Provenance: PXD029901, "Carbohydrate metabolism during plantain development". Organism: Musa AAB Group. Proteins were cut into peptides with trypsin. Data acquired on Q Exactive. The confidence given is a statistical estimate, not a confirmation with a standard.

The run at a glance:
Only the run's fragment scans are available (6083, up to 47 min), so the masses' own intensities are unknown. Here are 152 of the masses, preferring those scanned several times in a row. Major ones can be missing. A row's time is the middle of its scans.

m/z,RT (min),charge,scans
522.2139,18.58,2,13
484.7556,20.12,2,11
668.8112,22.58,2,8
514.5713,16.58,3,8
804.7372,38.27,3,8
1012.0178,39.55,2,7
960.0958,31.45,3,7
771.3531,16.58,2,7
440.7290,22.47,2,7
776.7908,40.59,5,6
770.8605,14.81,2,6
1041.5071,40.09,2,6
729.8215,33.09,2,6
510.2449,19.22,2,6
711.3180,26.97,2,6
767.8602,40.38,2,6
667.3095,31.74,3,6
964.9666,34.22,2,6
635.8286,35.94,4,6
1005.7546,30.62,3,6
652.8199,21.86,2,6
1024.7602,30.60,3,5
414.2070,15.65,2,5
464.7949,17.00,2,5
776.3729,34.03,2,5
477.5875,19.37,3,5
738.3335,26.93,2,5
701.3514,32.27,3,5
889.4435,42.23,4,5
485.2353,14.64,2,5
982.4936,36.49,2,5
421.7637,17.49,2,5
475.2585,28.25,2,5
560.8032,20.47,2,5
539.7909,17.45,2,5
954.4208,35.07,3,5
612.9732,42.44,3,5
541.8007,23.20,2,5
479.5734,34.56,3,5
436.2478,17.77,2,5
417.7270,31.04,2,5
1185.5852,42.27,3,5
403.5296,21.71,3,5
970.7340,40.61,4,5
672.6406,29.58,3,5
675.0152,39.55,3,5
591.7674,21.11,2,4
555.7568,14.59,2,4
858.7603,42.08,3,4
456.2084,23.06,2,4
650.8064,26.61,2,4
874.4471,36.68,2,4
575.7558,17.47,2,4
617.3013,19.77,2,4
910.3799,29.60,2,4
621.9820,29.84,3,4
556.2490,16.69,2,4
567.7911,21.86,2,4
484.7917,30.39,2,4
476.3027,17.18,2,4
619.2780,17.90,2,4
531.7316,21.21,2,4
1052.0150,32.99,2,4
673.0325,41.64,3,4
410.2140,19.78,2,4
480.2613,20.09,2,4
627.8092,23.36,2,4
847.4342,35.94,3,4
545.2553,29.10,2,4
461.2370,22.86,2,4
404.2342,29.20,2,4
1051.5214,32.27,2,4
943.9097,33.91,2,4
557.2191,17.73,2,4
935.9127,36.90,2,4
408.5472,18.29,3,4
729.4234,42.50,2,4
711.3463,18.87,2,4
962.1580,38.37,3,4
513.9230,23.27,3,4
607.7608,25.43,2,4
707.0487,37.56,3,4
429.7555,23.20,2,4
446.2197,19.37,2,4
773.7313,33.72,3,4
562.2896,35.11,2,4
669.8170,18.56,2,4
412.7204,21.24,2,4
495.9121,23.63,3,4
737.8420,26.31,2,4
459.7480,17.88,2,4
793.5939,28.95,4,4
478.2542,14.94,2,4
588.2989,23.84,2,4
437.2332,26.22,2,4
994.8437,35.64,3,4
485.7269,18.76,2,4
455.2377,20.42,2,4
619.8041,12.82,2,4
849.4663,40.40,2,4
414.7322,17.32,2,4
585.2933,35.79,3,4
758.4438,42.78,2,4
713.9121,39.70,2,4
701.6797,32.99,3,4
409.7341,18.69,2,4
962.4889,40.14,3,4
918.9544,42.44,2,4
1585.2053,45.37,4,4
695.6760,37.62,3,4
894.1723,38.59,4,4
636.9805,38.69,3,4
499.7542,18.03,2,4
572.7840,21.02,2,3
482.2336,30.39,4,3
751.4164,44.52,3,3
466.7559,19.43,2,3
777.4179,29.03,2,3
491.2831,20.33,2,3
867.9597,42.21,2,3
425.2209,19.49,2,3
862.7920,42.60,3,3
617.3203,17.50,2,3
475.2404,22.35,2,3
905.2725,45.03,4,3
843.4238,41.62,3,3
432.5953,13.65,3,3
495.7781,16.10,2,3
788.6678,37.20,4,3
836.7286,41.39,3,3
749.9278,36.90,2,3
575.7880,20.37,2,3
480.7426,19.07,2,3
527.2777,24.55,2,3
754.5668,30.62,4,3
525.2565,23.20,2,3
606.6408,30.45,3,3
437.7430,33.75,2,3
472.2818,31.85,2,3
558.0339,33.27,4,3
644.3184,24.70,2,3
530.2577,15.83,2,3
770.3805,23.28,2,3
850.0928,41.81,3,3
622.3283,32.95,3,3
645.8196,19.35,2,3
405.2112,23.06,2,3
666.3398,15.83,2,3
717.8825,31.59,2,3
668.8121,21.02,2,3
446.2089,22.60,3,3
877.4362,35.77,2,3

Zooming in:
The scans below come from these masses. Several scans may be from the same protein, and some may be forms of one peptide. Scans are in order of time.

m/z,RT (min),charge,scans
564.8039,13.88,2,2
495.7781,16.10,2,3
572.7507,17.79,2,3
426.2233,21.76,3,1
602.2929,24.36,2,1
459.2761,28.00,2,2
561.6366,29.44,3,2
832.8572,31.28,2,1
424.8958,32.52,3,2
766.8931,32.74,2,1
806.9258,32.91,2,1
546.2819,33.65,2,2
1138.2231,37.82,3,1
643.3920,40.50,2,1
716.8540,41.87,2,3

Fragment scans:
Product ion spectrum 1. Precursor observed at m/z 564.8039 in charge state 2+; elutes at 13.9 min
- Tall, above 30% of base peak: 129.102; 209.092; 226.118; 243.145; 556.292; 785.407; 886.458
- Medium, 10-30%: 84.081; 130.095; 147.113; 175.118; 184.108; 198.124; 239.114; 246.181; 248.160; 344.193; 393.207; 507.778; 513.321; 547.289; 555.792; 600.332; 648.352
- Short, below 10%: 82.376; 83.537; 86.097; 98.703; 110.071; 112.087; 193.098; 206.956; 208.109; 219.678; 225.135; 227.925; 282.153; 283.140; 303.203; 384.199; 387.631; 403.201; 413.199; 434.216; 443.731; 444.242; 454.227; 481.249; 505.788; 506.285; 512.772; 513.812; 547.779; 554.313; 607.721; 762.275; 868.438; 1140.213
Peak assignments: 886.46 = y7, 785.41 = y6, 243.15 = b2, 226.12 = b2-NH3, 556.29 = parent-NH3++, 84.08 = immonium K-NH3, 648.35 = y5, 175.12 = y1, 344.19 = b3, 555.79 = parent-H2O++, 507.78 = y8++, 393.21 = y6++, 239.11 = internal-TH, 868.44 = y7-H2O, 443.73 = y7++, 110.07 = immonium H, 225.14 = b2-H2O, 434.22 = y3, 283.14 = b5-NH3++, 481.25 = b4, 86.10 = immonium L/I, 384.20 = y6-H2O++, 112.09 = immonium R-NH3
Candidates:
1. NKTHTLC[Carbamidomethyl]VR | strong

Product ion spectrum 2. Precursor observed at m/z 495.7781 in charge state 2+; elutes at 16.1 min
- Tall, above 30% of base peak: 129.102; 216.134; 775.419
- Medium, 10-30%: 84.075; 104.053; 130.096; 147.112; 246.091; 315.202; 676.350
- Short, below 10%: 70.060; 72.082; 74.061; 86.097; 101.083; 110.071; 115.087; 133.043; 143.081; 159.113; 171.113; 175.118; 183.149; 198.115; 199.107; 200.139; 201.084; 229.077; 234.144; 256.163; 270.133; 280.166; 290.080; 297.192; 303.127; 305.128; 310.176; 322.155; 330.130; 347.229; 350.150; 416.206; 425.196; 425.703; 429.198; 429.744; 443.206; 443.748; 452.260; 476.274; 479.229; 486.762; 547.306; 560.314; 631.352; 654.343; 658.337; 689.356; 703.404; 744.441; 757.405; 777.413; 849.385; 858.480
Peak assignments: 129.10 = y1-H2O, 216.13 = b2, 775.42 = y7, 676.35 = y6, 147.11 = y1, 315.20 = b3, 234.14 = y2, 86.10 = immonium L/I, 452.26 = y8++, 547.31 = y5, 347.23 = y3, 297.19 = b3-H2O, 199.11 = b2-NH3, 72.08 = immonium V, 429.20 = internal-VEAE, 658.34 = y6-H2O, 330.13 = internal-EAE, 476.27 = y4, 757.41 = b7, 443.75 = y8-NH3++
Candidates:
1. SKVEAELSK | very strong

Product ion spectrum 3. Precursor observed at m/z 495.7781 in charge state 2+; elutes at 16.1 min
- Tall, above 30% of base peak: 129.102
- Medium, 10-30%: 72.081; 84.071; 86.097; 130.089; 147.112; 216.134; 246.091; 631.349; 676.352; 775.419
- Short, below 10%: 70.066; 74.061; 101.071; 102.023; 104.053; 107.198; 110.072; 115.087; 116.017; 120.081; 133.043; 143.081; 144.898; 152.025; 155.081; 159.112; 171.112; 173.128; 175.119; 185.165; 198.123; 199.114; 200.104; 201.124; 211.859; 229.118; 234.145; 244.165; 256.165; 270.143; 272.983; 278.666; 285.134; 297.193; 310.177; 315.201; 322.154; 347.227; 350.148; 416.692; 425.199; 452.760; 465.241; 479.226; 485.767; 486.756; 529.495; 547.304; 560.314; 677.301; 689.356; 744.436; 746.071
The same precursor as scan 2 and at about the same time. Shared peaks include that scan's b2, b3, y1, y2, y3, y5, y6 and y7.
Peak assignments: 129.10 = y1-H2O, 775.42 = y7, 216.13 = b2, 147.11 = y1, 86.10 = immonium L/I, 676.35 = y6, 72.08 = immonium V, 315.20 = b3, 234.15 = y2, 198.12 = b2-H2O, 547.30 = y5, 297.19 = b3-H2O, 347.23 = y3
Candidates:
1. SKVEAELSK | very strong

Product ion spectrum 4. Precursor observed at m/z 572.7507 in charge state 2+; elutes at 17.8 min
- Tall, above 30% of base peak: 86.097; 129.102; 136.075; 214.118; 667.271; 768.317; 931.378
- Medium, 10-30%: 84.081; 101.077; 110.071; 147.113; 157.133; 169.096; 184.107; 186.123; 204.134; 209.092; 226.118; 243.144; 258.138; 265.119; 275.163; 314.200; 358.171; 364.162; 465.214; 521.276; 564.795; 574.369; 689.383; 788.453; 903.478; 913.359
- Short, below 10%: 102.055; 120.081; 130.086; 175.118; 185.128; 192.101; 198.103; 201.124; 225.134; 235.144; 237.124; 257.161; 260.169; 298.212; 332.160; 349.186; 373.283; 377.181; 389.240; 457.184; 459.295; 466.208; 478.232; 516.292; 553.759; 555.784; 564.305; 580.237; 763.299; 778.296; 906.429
Peak assignments: 136.08 = immonium Y, 129.10 = y1-H2O, 768.32 = y7, 214.12 = b3, 667.27 = y6, 931.38 = y8, 147.11 = y1, 84.08 = immonium K-NH3, 465.21 = y4, 265.12 = internal-YT, 364.16 = y3, 186.12 = a3, 913.36 = y8-H2O, 204.13 = y2, 237.12 = internal-YT-CO, 349.19 = a4, 130.09 = y1-NH3, 580.24 = y5, 457.18 = y8-H2O++, 478.23 = b5, 377.18 = b4
Candidates:
1. GGVYTSDTC[Carbamidomethyl]GK | very strong

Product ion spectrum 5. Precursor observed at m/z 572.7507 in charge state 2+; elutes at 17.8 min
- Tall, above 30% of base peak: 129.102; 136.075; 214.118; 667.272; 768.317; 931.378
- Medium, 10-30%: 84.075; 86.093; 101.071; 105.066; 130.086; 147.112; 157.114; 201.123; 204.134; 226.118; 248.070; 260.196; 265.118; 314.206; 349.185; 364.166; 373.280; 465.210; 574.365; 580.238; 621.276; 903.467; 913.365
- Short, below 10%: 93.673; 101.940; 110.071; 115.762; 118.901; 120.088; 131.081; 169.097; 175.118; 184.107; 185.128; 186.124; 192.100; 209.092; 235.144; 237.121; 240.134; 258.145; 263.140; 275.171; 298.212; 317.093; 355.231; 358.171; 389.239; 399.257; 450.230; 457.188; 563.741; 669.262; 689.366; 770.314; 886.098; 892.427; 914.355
Same precursor as scan 4 and at about the same time. Shared peaks include that scan's y1, y2, y3, y4, y5, y6, y7 and y8.
Peak assignments: 136.08 = immonium Y, 768.32 = y7, 667.27 = y6, 214.12 = b3, 129.10 = y1-H2O, 931.38 = y8, 147.11 = y1, 465.21 = y4, 265.12 = internal-YT, 580.24 = y5, 130.09 = y1-NH3, 204.13 = y2, 913.37 = y8-H2O, 364.17 = y3, 237.12 = internal-YT-CO, 235.14 = internal-VY-CO, 186.12 = a3, 914.36 = y8-NH3, 563.74 = parent-H2O++, 263.14 = internal-VY, 457.19 = y8-H2O++
Candidates:
1. GGVYTSDTC[Carbamidomethyl]GK | very strong

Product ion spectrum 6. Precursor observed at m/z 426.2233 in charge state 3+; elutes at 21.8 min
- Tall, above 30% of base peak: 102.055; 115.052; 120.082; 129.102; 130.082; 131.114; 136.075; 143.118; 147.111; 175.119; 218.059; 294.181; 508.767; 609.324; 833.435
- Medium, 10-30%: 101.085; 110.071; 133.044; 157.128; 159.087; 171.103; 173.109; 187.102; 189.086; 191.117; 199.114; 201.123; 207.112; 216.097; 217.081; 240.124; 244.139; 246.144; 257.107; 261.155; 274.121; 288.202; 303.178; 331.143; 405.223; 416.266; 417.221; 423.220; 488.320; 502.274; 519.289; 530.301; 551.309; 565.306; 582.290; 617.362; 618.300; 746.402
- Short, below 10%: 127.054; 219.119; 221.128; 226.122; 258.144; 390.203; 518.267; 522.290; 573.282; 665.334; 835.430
Peak assignments: 129.10 = y1-H2O, 102.06 = immonium E, 147.11 = y1, 833.44 = y8, 582.29 = y11++, 502.27 = y10++, 331.14 = b3, 417.22 = y8++, 617.36 = y6, 746.40 = y7, 274.12 = b2, 133.04 = immonium C(cam), 488.32 = y5, 573.28 = y11-H2O++
Candidates:
1. LC[Carbamidomethyl]GISEEGKGVK | very strong

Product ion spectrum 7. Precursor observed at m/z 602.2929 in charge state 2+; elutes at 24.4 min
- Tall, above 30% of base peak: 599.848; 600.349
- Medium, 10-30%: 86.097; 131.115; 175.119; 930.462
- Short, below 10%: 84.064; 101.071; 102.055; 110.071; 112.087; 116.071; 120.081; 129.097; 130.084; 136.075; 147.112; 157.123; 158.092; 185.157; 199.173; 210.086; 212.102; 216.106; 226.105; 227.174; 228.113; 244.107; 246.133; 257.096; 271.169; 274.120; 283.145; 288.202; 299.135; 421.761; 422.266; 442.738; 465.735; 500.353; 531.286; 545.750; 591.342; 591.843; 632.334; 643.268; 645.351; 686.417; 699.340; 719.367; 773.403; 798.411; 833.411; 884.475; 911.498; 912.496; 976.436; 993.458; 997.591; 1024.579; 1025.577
Peak assignments: 86.10 = immonium L/I, 930.46 = y9, 175.12 = y1, 288.20 = y2, 274.12 = b2, 465.74 = y9++, 299.14 = internal-PNS, 719.37 = y7, 158.09 = y1-NH3, 531.29 = y5, 833.41 = y8, 632.33 = y6, 545.75 = y10++, 112.09 = immonium R-NH3
Candidates:
1. LC[Carbamidomethyl]PNSTGADIR | very strong

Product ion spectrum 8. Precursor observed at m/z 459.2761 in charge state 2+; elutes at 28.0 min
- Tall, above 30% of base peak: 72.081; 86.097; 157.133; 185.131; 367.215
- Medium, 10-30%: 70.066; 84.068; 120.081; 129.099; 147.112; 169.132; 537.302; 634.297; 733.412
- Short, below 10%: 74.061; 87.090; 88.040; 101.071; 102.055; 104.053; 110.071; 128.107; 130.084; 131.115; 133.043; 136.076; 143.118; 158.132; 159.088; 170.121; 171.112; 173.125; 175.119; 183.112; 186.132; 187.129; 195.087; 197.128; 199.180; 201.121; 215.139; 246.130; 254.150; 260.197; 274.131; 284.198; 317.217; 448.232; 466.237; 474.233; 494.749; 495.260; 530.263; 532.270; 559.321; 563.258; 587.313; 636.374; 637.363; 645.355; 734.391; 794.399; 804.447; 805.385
Peak assignments: 86.10 = immonium L/I, 157.13 = a2, 367.22 = y7++, 72.08 = immonium V, 185.13 = b2, 70.07 = immonium P, 537.30 = y5, 169.13 = internal-PV-CO, 147.11 = y1, 733.41 = y7, 197.13 = internal-PV, 130.08 = y1-NH3, 143.12 = internal-GI-CO, 636.37 = y6, 136.08 = immonium Y, 171.11 = internal-GI, 587.31 = internal-PVGYGI, 260.20 = y2, 317.22 = y3, 474.23 = internal-PVGYG, 804.45 = y8, 254.15 = internal-PVG
Candidates:
1. LAPVGYGIK | very strong

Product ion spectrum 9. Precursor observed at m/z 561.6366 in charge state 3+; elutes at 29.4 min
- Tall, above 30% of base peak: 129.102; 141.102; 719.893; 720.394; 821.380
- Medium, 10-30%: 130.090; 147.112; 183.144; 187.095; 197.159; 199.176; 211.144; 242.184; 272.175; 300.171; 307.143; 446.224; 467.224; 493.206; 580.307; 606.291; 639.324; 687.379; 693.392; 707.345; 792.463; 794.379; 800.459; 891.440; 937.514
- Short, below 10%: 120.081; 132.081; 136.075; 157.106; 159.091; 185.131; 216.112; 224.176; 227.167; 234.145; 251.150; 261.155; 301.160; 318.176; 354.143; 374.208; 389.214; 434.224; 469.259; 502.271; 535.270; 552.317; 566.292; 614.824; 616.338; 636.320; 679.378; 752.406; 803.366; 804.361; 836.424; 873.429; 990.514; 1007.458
Peak assignments: 129.10 = y1-H2O, 891.44 = y9, 693.39 = b6, 792.46 = b7, 446.22 = y9++, 580.31 = b5, 794.38 = y8, 147.11 = y1, 234.15 = y2, 636.32 = y6, 535.27 = y5, 552.32 = a5, 434.22 = y4, 873.43 = y9-H2O, 616.34 = b12-H2O++, 990.51 = y10
Candidates:
1. LLDTHLVPSATTAESK | very strong
Another precursor seems to contribute: KIPLYQHIANIAGNK, 3+, precursor 560.66. Ions: 242.18 = b2, 261.16 = y2, 318.18 = y3, 389.21 = y4, 687.38 = y7, 800.46 = y8, 937.51 = y9

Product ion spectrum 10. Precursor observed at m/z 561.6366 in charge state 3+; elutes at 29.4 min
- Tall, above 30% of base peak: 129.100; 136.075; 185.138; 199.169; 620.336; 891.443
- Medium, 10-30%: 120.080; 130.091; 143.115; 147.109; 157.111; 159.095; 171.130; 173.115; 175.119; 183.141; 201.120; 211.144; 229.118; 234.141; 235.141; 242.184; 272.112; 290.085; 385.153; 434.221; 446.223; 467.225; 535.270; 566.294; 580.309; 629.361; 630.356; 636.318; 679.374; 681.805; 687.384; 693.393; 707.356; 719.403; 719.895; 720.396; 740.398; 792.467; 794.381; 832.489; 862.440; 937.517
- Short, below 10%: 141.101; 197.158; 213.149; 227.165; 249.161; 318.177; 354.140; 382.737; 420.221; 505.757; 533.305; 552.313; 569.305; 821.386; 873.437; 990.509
Same precursor as scan 9 and at about the same time. The peaks in common include scan 9's y2, y4, y5, y6, y8, y9, y9++ and y10.
Peak assignments: 891.44 = y9, 792.47 = b7, 580.31 = b5, 693.39 = b6, 467.23 = internal-LDTH, 446.22 = y9++, 794.38 = y8, 636.32 = y6, 535.27 = y5, 234.14 = y2, 707.36 = y7, 434.22 = y4, 873.44 = y9-H2O, 354.14 = internal-DTH, 552.31 = a5, 990.51 = y10
Candidates:
1. LLDTHLVPSATTAESK | very strong

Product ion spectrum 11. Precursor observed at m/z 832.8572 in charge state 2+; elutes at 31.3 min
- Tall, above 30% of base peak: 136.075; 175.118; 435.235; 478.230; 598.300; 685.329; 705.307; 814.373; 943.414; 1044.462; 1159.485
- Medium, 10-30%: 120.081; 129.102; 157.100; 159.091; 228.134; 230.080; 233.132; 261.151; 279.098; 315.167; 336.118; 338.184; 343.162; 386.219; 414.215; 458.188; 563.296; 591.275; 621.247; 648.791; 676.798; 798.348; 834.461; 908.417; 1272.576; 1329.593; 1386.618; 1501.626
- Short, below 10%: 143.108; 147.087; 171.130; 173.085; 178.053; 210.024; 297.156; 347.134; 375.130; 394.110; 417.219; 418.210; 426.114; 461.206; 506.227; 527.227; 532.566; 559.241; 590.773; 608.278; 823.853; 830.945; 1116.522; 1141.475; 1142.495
Peak assignments: 136.08 = immonium Y, 435.24 = y3, 1159.49 = y9, 1044.46 = y8, 685.33 = y5, 814.37 = y6, 175.12 = y1, 943.41 = y7, 598.30 = y4, 478.23 = a5, 343.16 = internal-N[Deamidated]GGL, 1272.58 = y10, 621.25 = b6, 1329.59 = y11, 1386.62 = y12, 228.13 = internal-GGL, 338.18 = y2, 279.10 = b2, 336.12 = b3, 823.85 = parent-H2O++, 375.13 = b4-H2O, 1141.48 = y9-H2O, 418.21 = y3-NH3, 506.23 = b5
Candidates:
1. YN[Deamidated]GGLDTEESYPYR | very strong

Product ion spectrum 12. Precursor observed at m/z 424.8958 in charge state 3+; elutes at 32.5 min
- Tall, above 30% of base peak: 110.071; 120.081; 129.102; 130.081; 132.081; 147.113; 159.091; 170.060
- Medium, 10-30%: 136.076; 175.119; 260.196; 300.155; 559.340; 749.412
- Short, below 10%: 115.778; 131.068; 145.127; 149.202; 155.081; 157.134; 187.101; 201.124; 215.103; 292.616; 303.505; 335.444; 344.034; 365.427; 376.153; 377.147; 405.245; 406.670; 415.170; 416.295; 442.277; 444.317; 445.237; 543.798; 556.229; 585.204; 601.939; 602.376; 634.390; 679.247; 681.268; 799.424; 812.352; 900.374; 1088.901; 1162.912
Peak assignments: 159.09 = immonium W, 147.11 = y1, 129.10 = y1-H2O, 110.07 = immonium H, 260.20 = y2, 300.16 = internal-IDA, 559.34 = y5, 136.08 = immonium Y, 543.80 = y9++, 415.17 = internal-YNH, 444.32 = y4, 405.25 = y7++, 292.62 = b4-NH3++, 406.67 = b6-NH3++
Candidates:
1. WYNHIDALLK | very strong

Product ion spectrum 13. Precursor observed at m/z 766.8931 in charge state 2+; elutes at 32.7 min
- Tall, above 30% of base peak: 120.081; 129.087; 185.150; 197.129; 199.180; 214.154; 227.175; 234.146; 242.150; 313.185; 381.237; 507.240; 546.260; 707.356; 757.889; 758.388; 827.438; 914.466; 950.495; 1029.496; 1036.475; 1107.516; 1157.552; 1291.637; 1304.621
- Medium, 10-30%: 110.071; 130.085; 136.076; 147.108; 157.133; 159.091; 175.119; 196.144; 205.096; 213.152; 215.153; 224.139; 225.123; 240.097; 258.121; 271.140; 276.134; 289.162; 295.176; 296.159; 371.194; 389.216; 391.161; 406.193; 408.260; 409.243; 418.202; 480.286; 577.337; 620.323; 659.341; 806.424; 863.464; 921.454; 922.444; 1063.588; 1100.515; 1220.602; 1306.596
Peak assignments: 214.15 = a2, 1107.52 = y11, 242.15 = b2, 313.19 = b3, 1036.48 = y10, 758.39 = parent-H2O++ isotope, 234.15 = y2, 1291.64 = y13, 757.89 = parent-H2O++, 507.24 = y5, 707.36 = y7, 409.24 = b4-NH3, 224.14 = b2-H2O, 1220.60 = y12, 806.42 = y8, 295.18 = b3-H2O, 296.16 = b3-NH3, 406.19 = y4, 921.45 = y9, 480.29 = b5-NH3, 225.12 = b2-NH3, 371.19 = internal-ALAD, 130.09 = y1-NH3, 620.32 = y6, 408.26 = b4-H2O
Candidates:
1. QLALADDVSITGDSK | very strong

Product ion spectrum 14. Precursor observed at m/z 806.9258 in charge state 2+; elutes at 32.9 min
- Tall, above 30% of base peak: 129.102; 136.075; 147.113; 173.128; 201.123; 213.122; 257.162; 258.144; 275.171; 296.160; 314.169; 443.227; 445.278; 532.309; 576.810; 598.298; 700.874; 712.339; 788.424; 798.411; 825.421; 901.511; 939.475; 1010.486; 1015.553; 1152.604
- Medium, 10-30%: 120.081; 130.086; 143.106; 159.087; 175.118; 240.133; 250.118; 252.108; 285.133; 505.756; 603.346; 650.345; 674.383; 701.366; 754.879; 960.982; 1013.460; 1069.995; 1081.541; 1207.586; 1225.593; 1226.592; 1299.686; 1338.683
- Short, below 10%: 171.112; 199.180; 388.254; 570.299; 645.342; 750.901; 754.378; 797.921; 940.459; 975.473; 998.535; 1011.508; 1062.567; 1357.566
Peak assignments: 296.16 = b3-H2O, 1015.55 = y10, 1152.60 = y11, 314.17 = b3, 213.12 = b2, 129.10 = y1-H2O, 258.14 = y2-NH3, 576.81 = y11++, 443.23 = b4-H2O, 598.30 = b5, 532.31 = y5, 901.51 = y9, 712.34 = b6, 147.11 = y1, 275.17 = y2, 173.13 = internal-VT-CO, 798.41 = parent-NH3++, 788.42 = y8, 825.42 = b7, 201.12 = internal-VT, 445.28 = y4, 700.87 = y13++, 257.16 = y2-H2O, 939.48 = b8, 1338.68 = b13, 130.09 = y1-NH3, 603.35 = y6, 1081.54 = b10, 505.76 = b9++, 1226.59 = b12 isotope, 650.35 = y12++, 1299.69 = y12, 120.08 = immonium F, 1207.59 = b12-H2O, 674.38 = y7, 1225.59 = b12, 285.13 = internal-FH, 252.11 = internal-HN, 998.54 = y10-NH3, 388.25 = y3, 797.92 = parent-H2O++, 171.11 = internal-GL, 570.30 = a5
Candidates:
1. [Acetyl]-AVTFHNLNAASGLQK | very strong

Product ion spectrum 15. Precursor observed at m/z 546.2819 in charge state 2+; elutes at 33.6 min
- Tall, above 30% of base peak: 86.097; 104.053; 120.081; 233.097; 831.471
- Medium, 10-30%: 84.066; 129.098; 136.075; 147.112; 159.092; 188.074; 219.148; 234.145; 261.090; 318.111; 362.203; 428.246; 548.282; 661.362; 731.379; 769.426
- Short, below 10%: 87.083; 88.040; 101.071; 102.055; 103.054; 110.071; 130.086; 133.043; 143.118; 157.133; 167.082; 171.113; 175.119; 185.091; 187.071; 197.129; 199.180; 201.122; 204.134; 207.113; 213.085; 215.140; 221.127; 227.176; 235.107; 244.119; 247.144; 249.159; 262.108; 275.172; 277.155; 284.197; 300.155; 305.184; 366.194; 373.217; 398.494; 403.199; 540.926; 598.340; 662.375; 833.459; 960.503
Peak assignments: 86.10 = immonium L/I, 104.05 = immonium M, 233.10 = a2, 831.47 = y8, 261.09 = b2, 318.11 = b3, 548.28 = y5, 362.20 = y4, 661.36 = y6, 234.15 = y2, 159.09 = immonium W, 147.11 = y1, 143.12 = internal-GL-CO, 199.18 = internal-LL-CO, 130.09 = y1-NH3, 102.06 = immonium E, 171.11 = internal-GL, 187.07 = internal-EG, 284.20 = internal-GLL, 305.18 = y3, 300.16 = internal-EGL, 227.18 = internal-LL
Candidates:
1. MEGLLWGASK | very strong

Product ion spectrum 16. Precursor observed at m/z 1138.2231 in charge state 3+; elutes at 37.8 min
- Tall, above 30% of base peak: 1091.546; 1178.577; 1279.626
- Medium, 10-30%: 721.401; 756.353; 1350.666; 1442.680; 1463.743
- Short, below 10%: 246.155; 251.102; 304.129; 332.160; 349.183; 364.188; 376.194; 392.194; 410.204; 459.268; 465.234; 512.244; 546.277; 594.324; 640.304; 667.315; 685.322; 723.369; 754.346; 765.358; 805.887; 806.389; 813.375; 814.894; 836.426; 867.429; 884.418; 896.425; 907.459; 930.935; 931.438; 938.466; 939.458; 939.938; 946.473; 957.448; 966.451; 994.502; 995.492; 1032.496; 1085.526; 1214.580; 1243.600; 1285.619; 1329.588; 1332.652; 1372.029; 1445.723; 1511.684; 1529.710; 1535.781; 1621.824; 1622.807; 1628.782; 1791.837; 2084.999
Peak assignments: 1091.55 = y10, 1279.63 = y12, 1178.58 = y11, 1350.67 = y13, 721.40 = y6, 756.35 = b14-H2O++, 1463.74 = y14, 1442.68 = b13, 806.39 = b15-NH3++, 931.44 = b17-NH3++, 805.89 = b15-H2O++, 966.45 = b18-H2O++, 1332.65 = y13-H2O, 1214.58 = b11, 930.94 = b17-H2O++, 251.10 = b2, 1628.78 = b15, 246.16 = y2, 459.27 = y4, 884.42 = b8, 1329.59 = b12, 1529.71 = b14, 994.50 = y9, 765.36 = b14++, 896.43 = b16++, 836.43 = y7, 723.37 = y14-H2O++, 465.23 = b4, 685.32 = b6, 1445.72 = y14-H2O, 546.28 = y10++, 667.32 = b6-H2O, 1791.84 = b16, 364.19 = b3, 907.46 = y8, 410.20 = y7-NH3++, 1511.68 = b14-H2O, 814.89 = b15++, 1621.82 = y16, 813.38 = b7, 939.94 = b17++
Candidates:
1. SYITGYQASKDDISVYSALATSPSADYVNVAR | very strong

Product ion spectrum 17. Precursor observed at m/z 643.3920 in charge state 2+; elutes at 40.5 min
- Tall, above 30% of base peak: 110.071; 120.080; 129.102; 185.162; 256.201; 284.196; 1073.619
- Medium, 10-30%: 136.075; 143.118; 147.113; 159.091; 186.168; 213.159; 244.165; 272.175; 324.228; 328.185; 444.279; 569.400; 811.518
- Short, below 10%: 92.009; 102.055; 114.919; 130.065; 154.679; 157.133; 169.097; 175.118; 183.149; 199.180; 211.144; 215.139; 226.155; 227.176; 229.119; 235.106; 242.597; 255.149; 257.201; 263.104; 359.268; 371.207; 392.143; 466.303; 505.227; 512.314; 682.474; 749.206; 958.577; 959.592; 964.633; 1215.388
Peak assignments: 185.16 = a2, 129.10 = y1-H2O, 1073.62 = y9, 120.08 = immonium F, 213.16 = b2, 569.40 = y5, 147.11 = y1, 328.19 = b3, 811.52 = y7, 324.23 = internal-LPI, 682.47 = y6, 392.14 = internal-DFE, 102.06 = immonium E, 505.23 = internal-IDFE, 359.27 = y3
Candidates:
1. VIDFELPIIVK | very strong

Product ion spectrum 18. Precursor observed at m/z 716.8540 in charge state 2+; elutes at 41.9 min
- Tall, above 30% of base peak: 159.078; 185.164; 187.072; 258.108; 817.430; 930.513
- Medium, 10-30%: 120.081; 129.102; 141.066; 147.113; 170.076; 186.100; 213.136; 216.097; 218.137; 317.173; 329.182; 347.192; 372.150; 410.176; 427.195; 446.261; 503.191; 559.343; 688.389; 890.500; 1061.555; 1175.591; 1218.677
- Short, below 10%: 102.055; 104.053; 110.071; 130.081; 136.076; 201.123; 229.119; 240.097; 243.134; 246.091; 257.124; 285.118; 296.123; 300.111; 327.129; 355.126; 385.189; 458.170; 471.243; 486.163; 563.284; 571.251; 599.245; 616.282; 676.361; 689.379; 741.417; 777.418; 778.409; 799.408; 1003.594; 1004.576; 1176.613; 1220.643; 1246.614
Peak assignments: 187.07 = b2, 817.43 = y7, 159.08 = a2, 930.51 = y8, 258.11 = b3, 329.18 = y3-H2O, 503.19 = b5, 347.19 = y3, 372.15 = b4, 446.26 = y4, 1061.56 = y9, 129.10 = y1-H2O, 1175.59 = y10, 147.11 = y1, 688.39 = y6, 559.34 = y5, 486.16 = b5-NH3, 246.09 = internal-NM, 355.13 = b4-NH3, 104.05 = immonium M, 243.13 = internal-IE, 599.25 = b6-NH3, 257.12 = internal-AAN, 240.10 = b3-H2O, 201.12 = y2-NH3, 616.28 = b6, 471.24 = internal-EELV, 102.06 = immonium E, 229.12 = internal-VE
Candidates:
1. DAANMIEELVEAK | very strong

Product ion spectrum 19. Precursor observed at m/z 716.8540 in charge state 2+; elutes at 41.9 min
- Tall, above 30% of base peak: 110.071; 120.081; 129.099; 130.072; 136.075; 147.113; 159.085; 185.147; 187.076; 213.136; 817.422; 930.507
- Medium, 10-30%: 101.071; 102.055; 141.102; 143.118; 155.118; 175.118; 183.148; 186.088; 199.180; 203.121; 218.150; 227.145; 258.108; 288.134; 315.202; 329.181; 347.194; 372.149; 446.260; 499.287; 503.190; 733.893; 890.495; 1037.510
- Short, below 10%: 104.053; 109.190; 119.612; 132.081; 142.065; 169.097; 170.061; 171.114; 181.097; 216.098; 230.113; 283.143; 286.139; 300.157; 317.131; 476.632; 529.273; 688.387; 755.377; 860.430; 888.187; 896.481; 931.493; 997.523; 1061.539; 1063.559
Same precursor as scan 18 and at about the same time. The peaks in common include that scan's b5, y1, y3, y4, y6, y7, y8 and y9.
Peak assignments: 147.11 = y1, 817.42 = y7, 930.51 = y8, 218.15 = y2, 258.11 = b3, 446.26 = y4, 503.19 = b5, 102.06 = immonium E, 329.18 = y3-H2O, 347.19 = y3, 372.15 = b4, 230.11 = a3, 688.39 = y6, 1061.54 = y9, 104.05 = immonium M
Candidates:
1. DAANMIEELVEAK | very strong

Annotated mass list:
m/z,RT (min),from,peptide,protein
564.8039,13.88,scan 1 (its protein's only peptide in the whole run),NKTHTLC[Carbamidomethyl]VR,Ribosomal protein L37 (A0A8D7FI60) (rests on one peptide)
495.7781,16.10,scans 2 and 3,SKVEAELSK,(wild Malaysian banana) hypothetical protein (A0A804KPY3)
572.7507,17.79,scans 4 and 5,GGVYTSDTC[Carbamidomethyl]GK,(wild Malaysian banana) hypothetical protein (A0A8D6ZRZ6)
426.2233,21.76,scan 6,LC[Carbamidomethyl]GISEEGKGVK,(wild Malaysian banana) hypothetical protein (A0A804I0N5)
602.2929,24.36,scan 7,LC[Carbamidomethyl]PNSTGADIR,(wild Malaysian banana) hypothetical protein (A0A8D7F369)
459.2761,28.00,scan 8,LAPVGYGIK,(wild Malaysian banana) hypothetical protein (A0A804I0N5)
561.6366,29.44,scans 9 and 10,LLDTHLVPSATTAESK,(wild Malaysian banana) hypothetical protein (A0A804KPY3)
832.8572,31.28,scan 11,YN[Deamidated]GGLDTEESYPYR,(wild Malaysian banana) hypothetical protein (A0A8D6ZRZ6)
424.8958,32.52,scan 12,WYNHIDALLK,(wild Malaysian banana) hypothetical protein (A0A804I0N5)
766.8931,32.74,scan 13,QLALADDVSITGDSK,Acyl carrier protein (A0A8D7AFA8)
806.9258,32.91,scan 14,[Acetyl]-AVTFHNLNAASGLQK,(wild Malaysian banana) hypothetical protein (A0A804I0N5)
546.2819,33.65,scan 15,MEGLLWGASK,(wild Malaysian banana) hypothetical protein (A0A804I0N5)
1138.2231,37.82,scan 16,SYITGYQASKDDISVYSALATSPSADYVNVAR,(wild Malaysian banana) hypothetical protein (A0A804I0N5)
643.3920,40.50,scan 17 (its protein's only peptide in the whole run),VIDFELPIIVK,(wild Malaysian banana) hypothetical protein (A0A804KS58) (rests on one peptide)
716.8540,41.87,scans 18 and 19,DAANMIEELVEAK,Acyl carrier protein (A0A8D7AFA8)

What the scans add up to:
- Scans 2, 3, 9 and 10: 2 peptides of (wild Malaysian banana) hypothetical protein (GSMUA_247770.1, A0A804KPY3, Musa acuminata). These scans cover residues 93-101 and 109-124 of its 261 residues.
- Scans 4, 5 and 11: 2 peptides of (wild Malaysian banana) hypothetical protein (GSMUA_233820.1, A0A8D6ZRZ6, Musa acuminata). These scans cover residues 215-228 and 284-294 of its 355 residues.
- Scans 6, 8, 12, 14, 15 and 16: 6 peptides of (wild Malaysian banana) hypothetical protein (GSMUA_63670.1, A0A804I0N5, Musa acuminata). These scans cover residues 2-16, 25-78 and 170-188 of its 231 residues.
- Scans 13, 18 and 19: 2 peptides of Acyl carrier protein (GSMUA_167410.1, A0A8D7AFA8, Musa acuminata). These scans cover residues 77-91 and 130-142 of its 144 residues.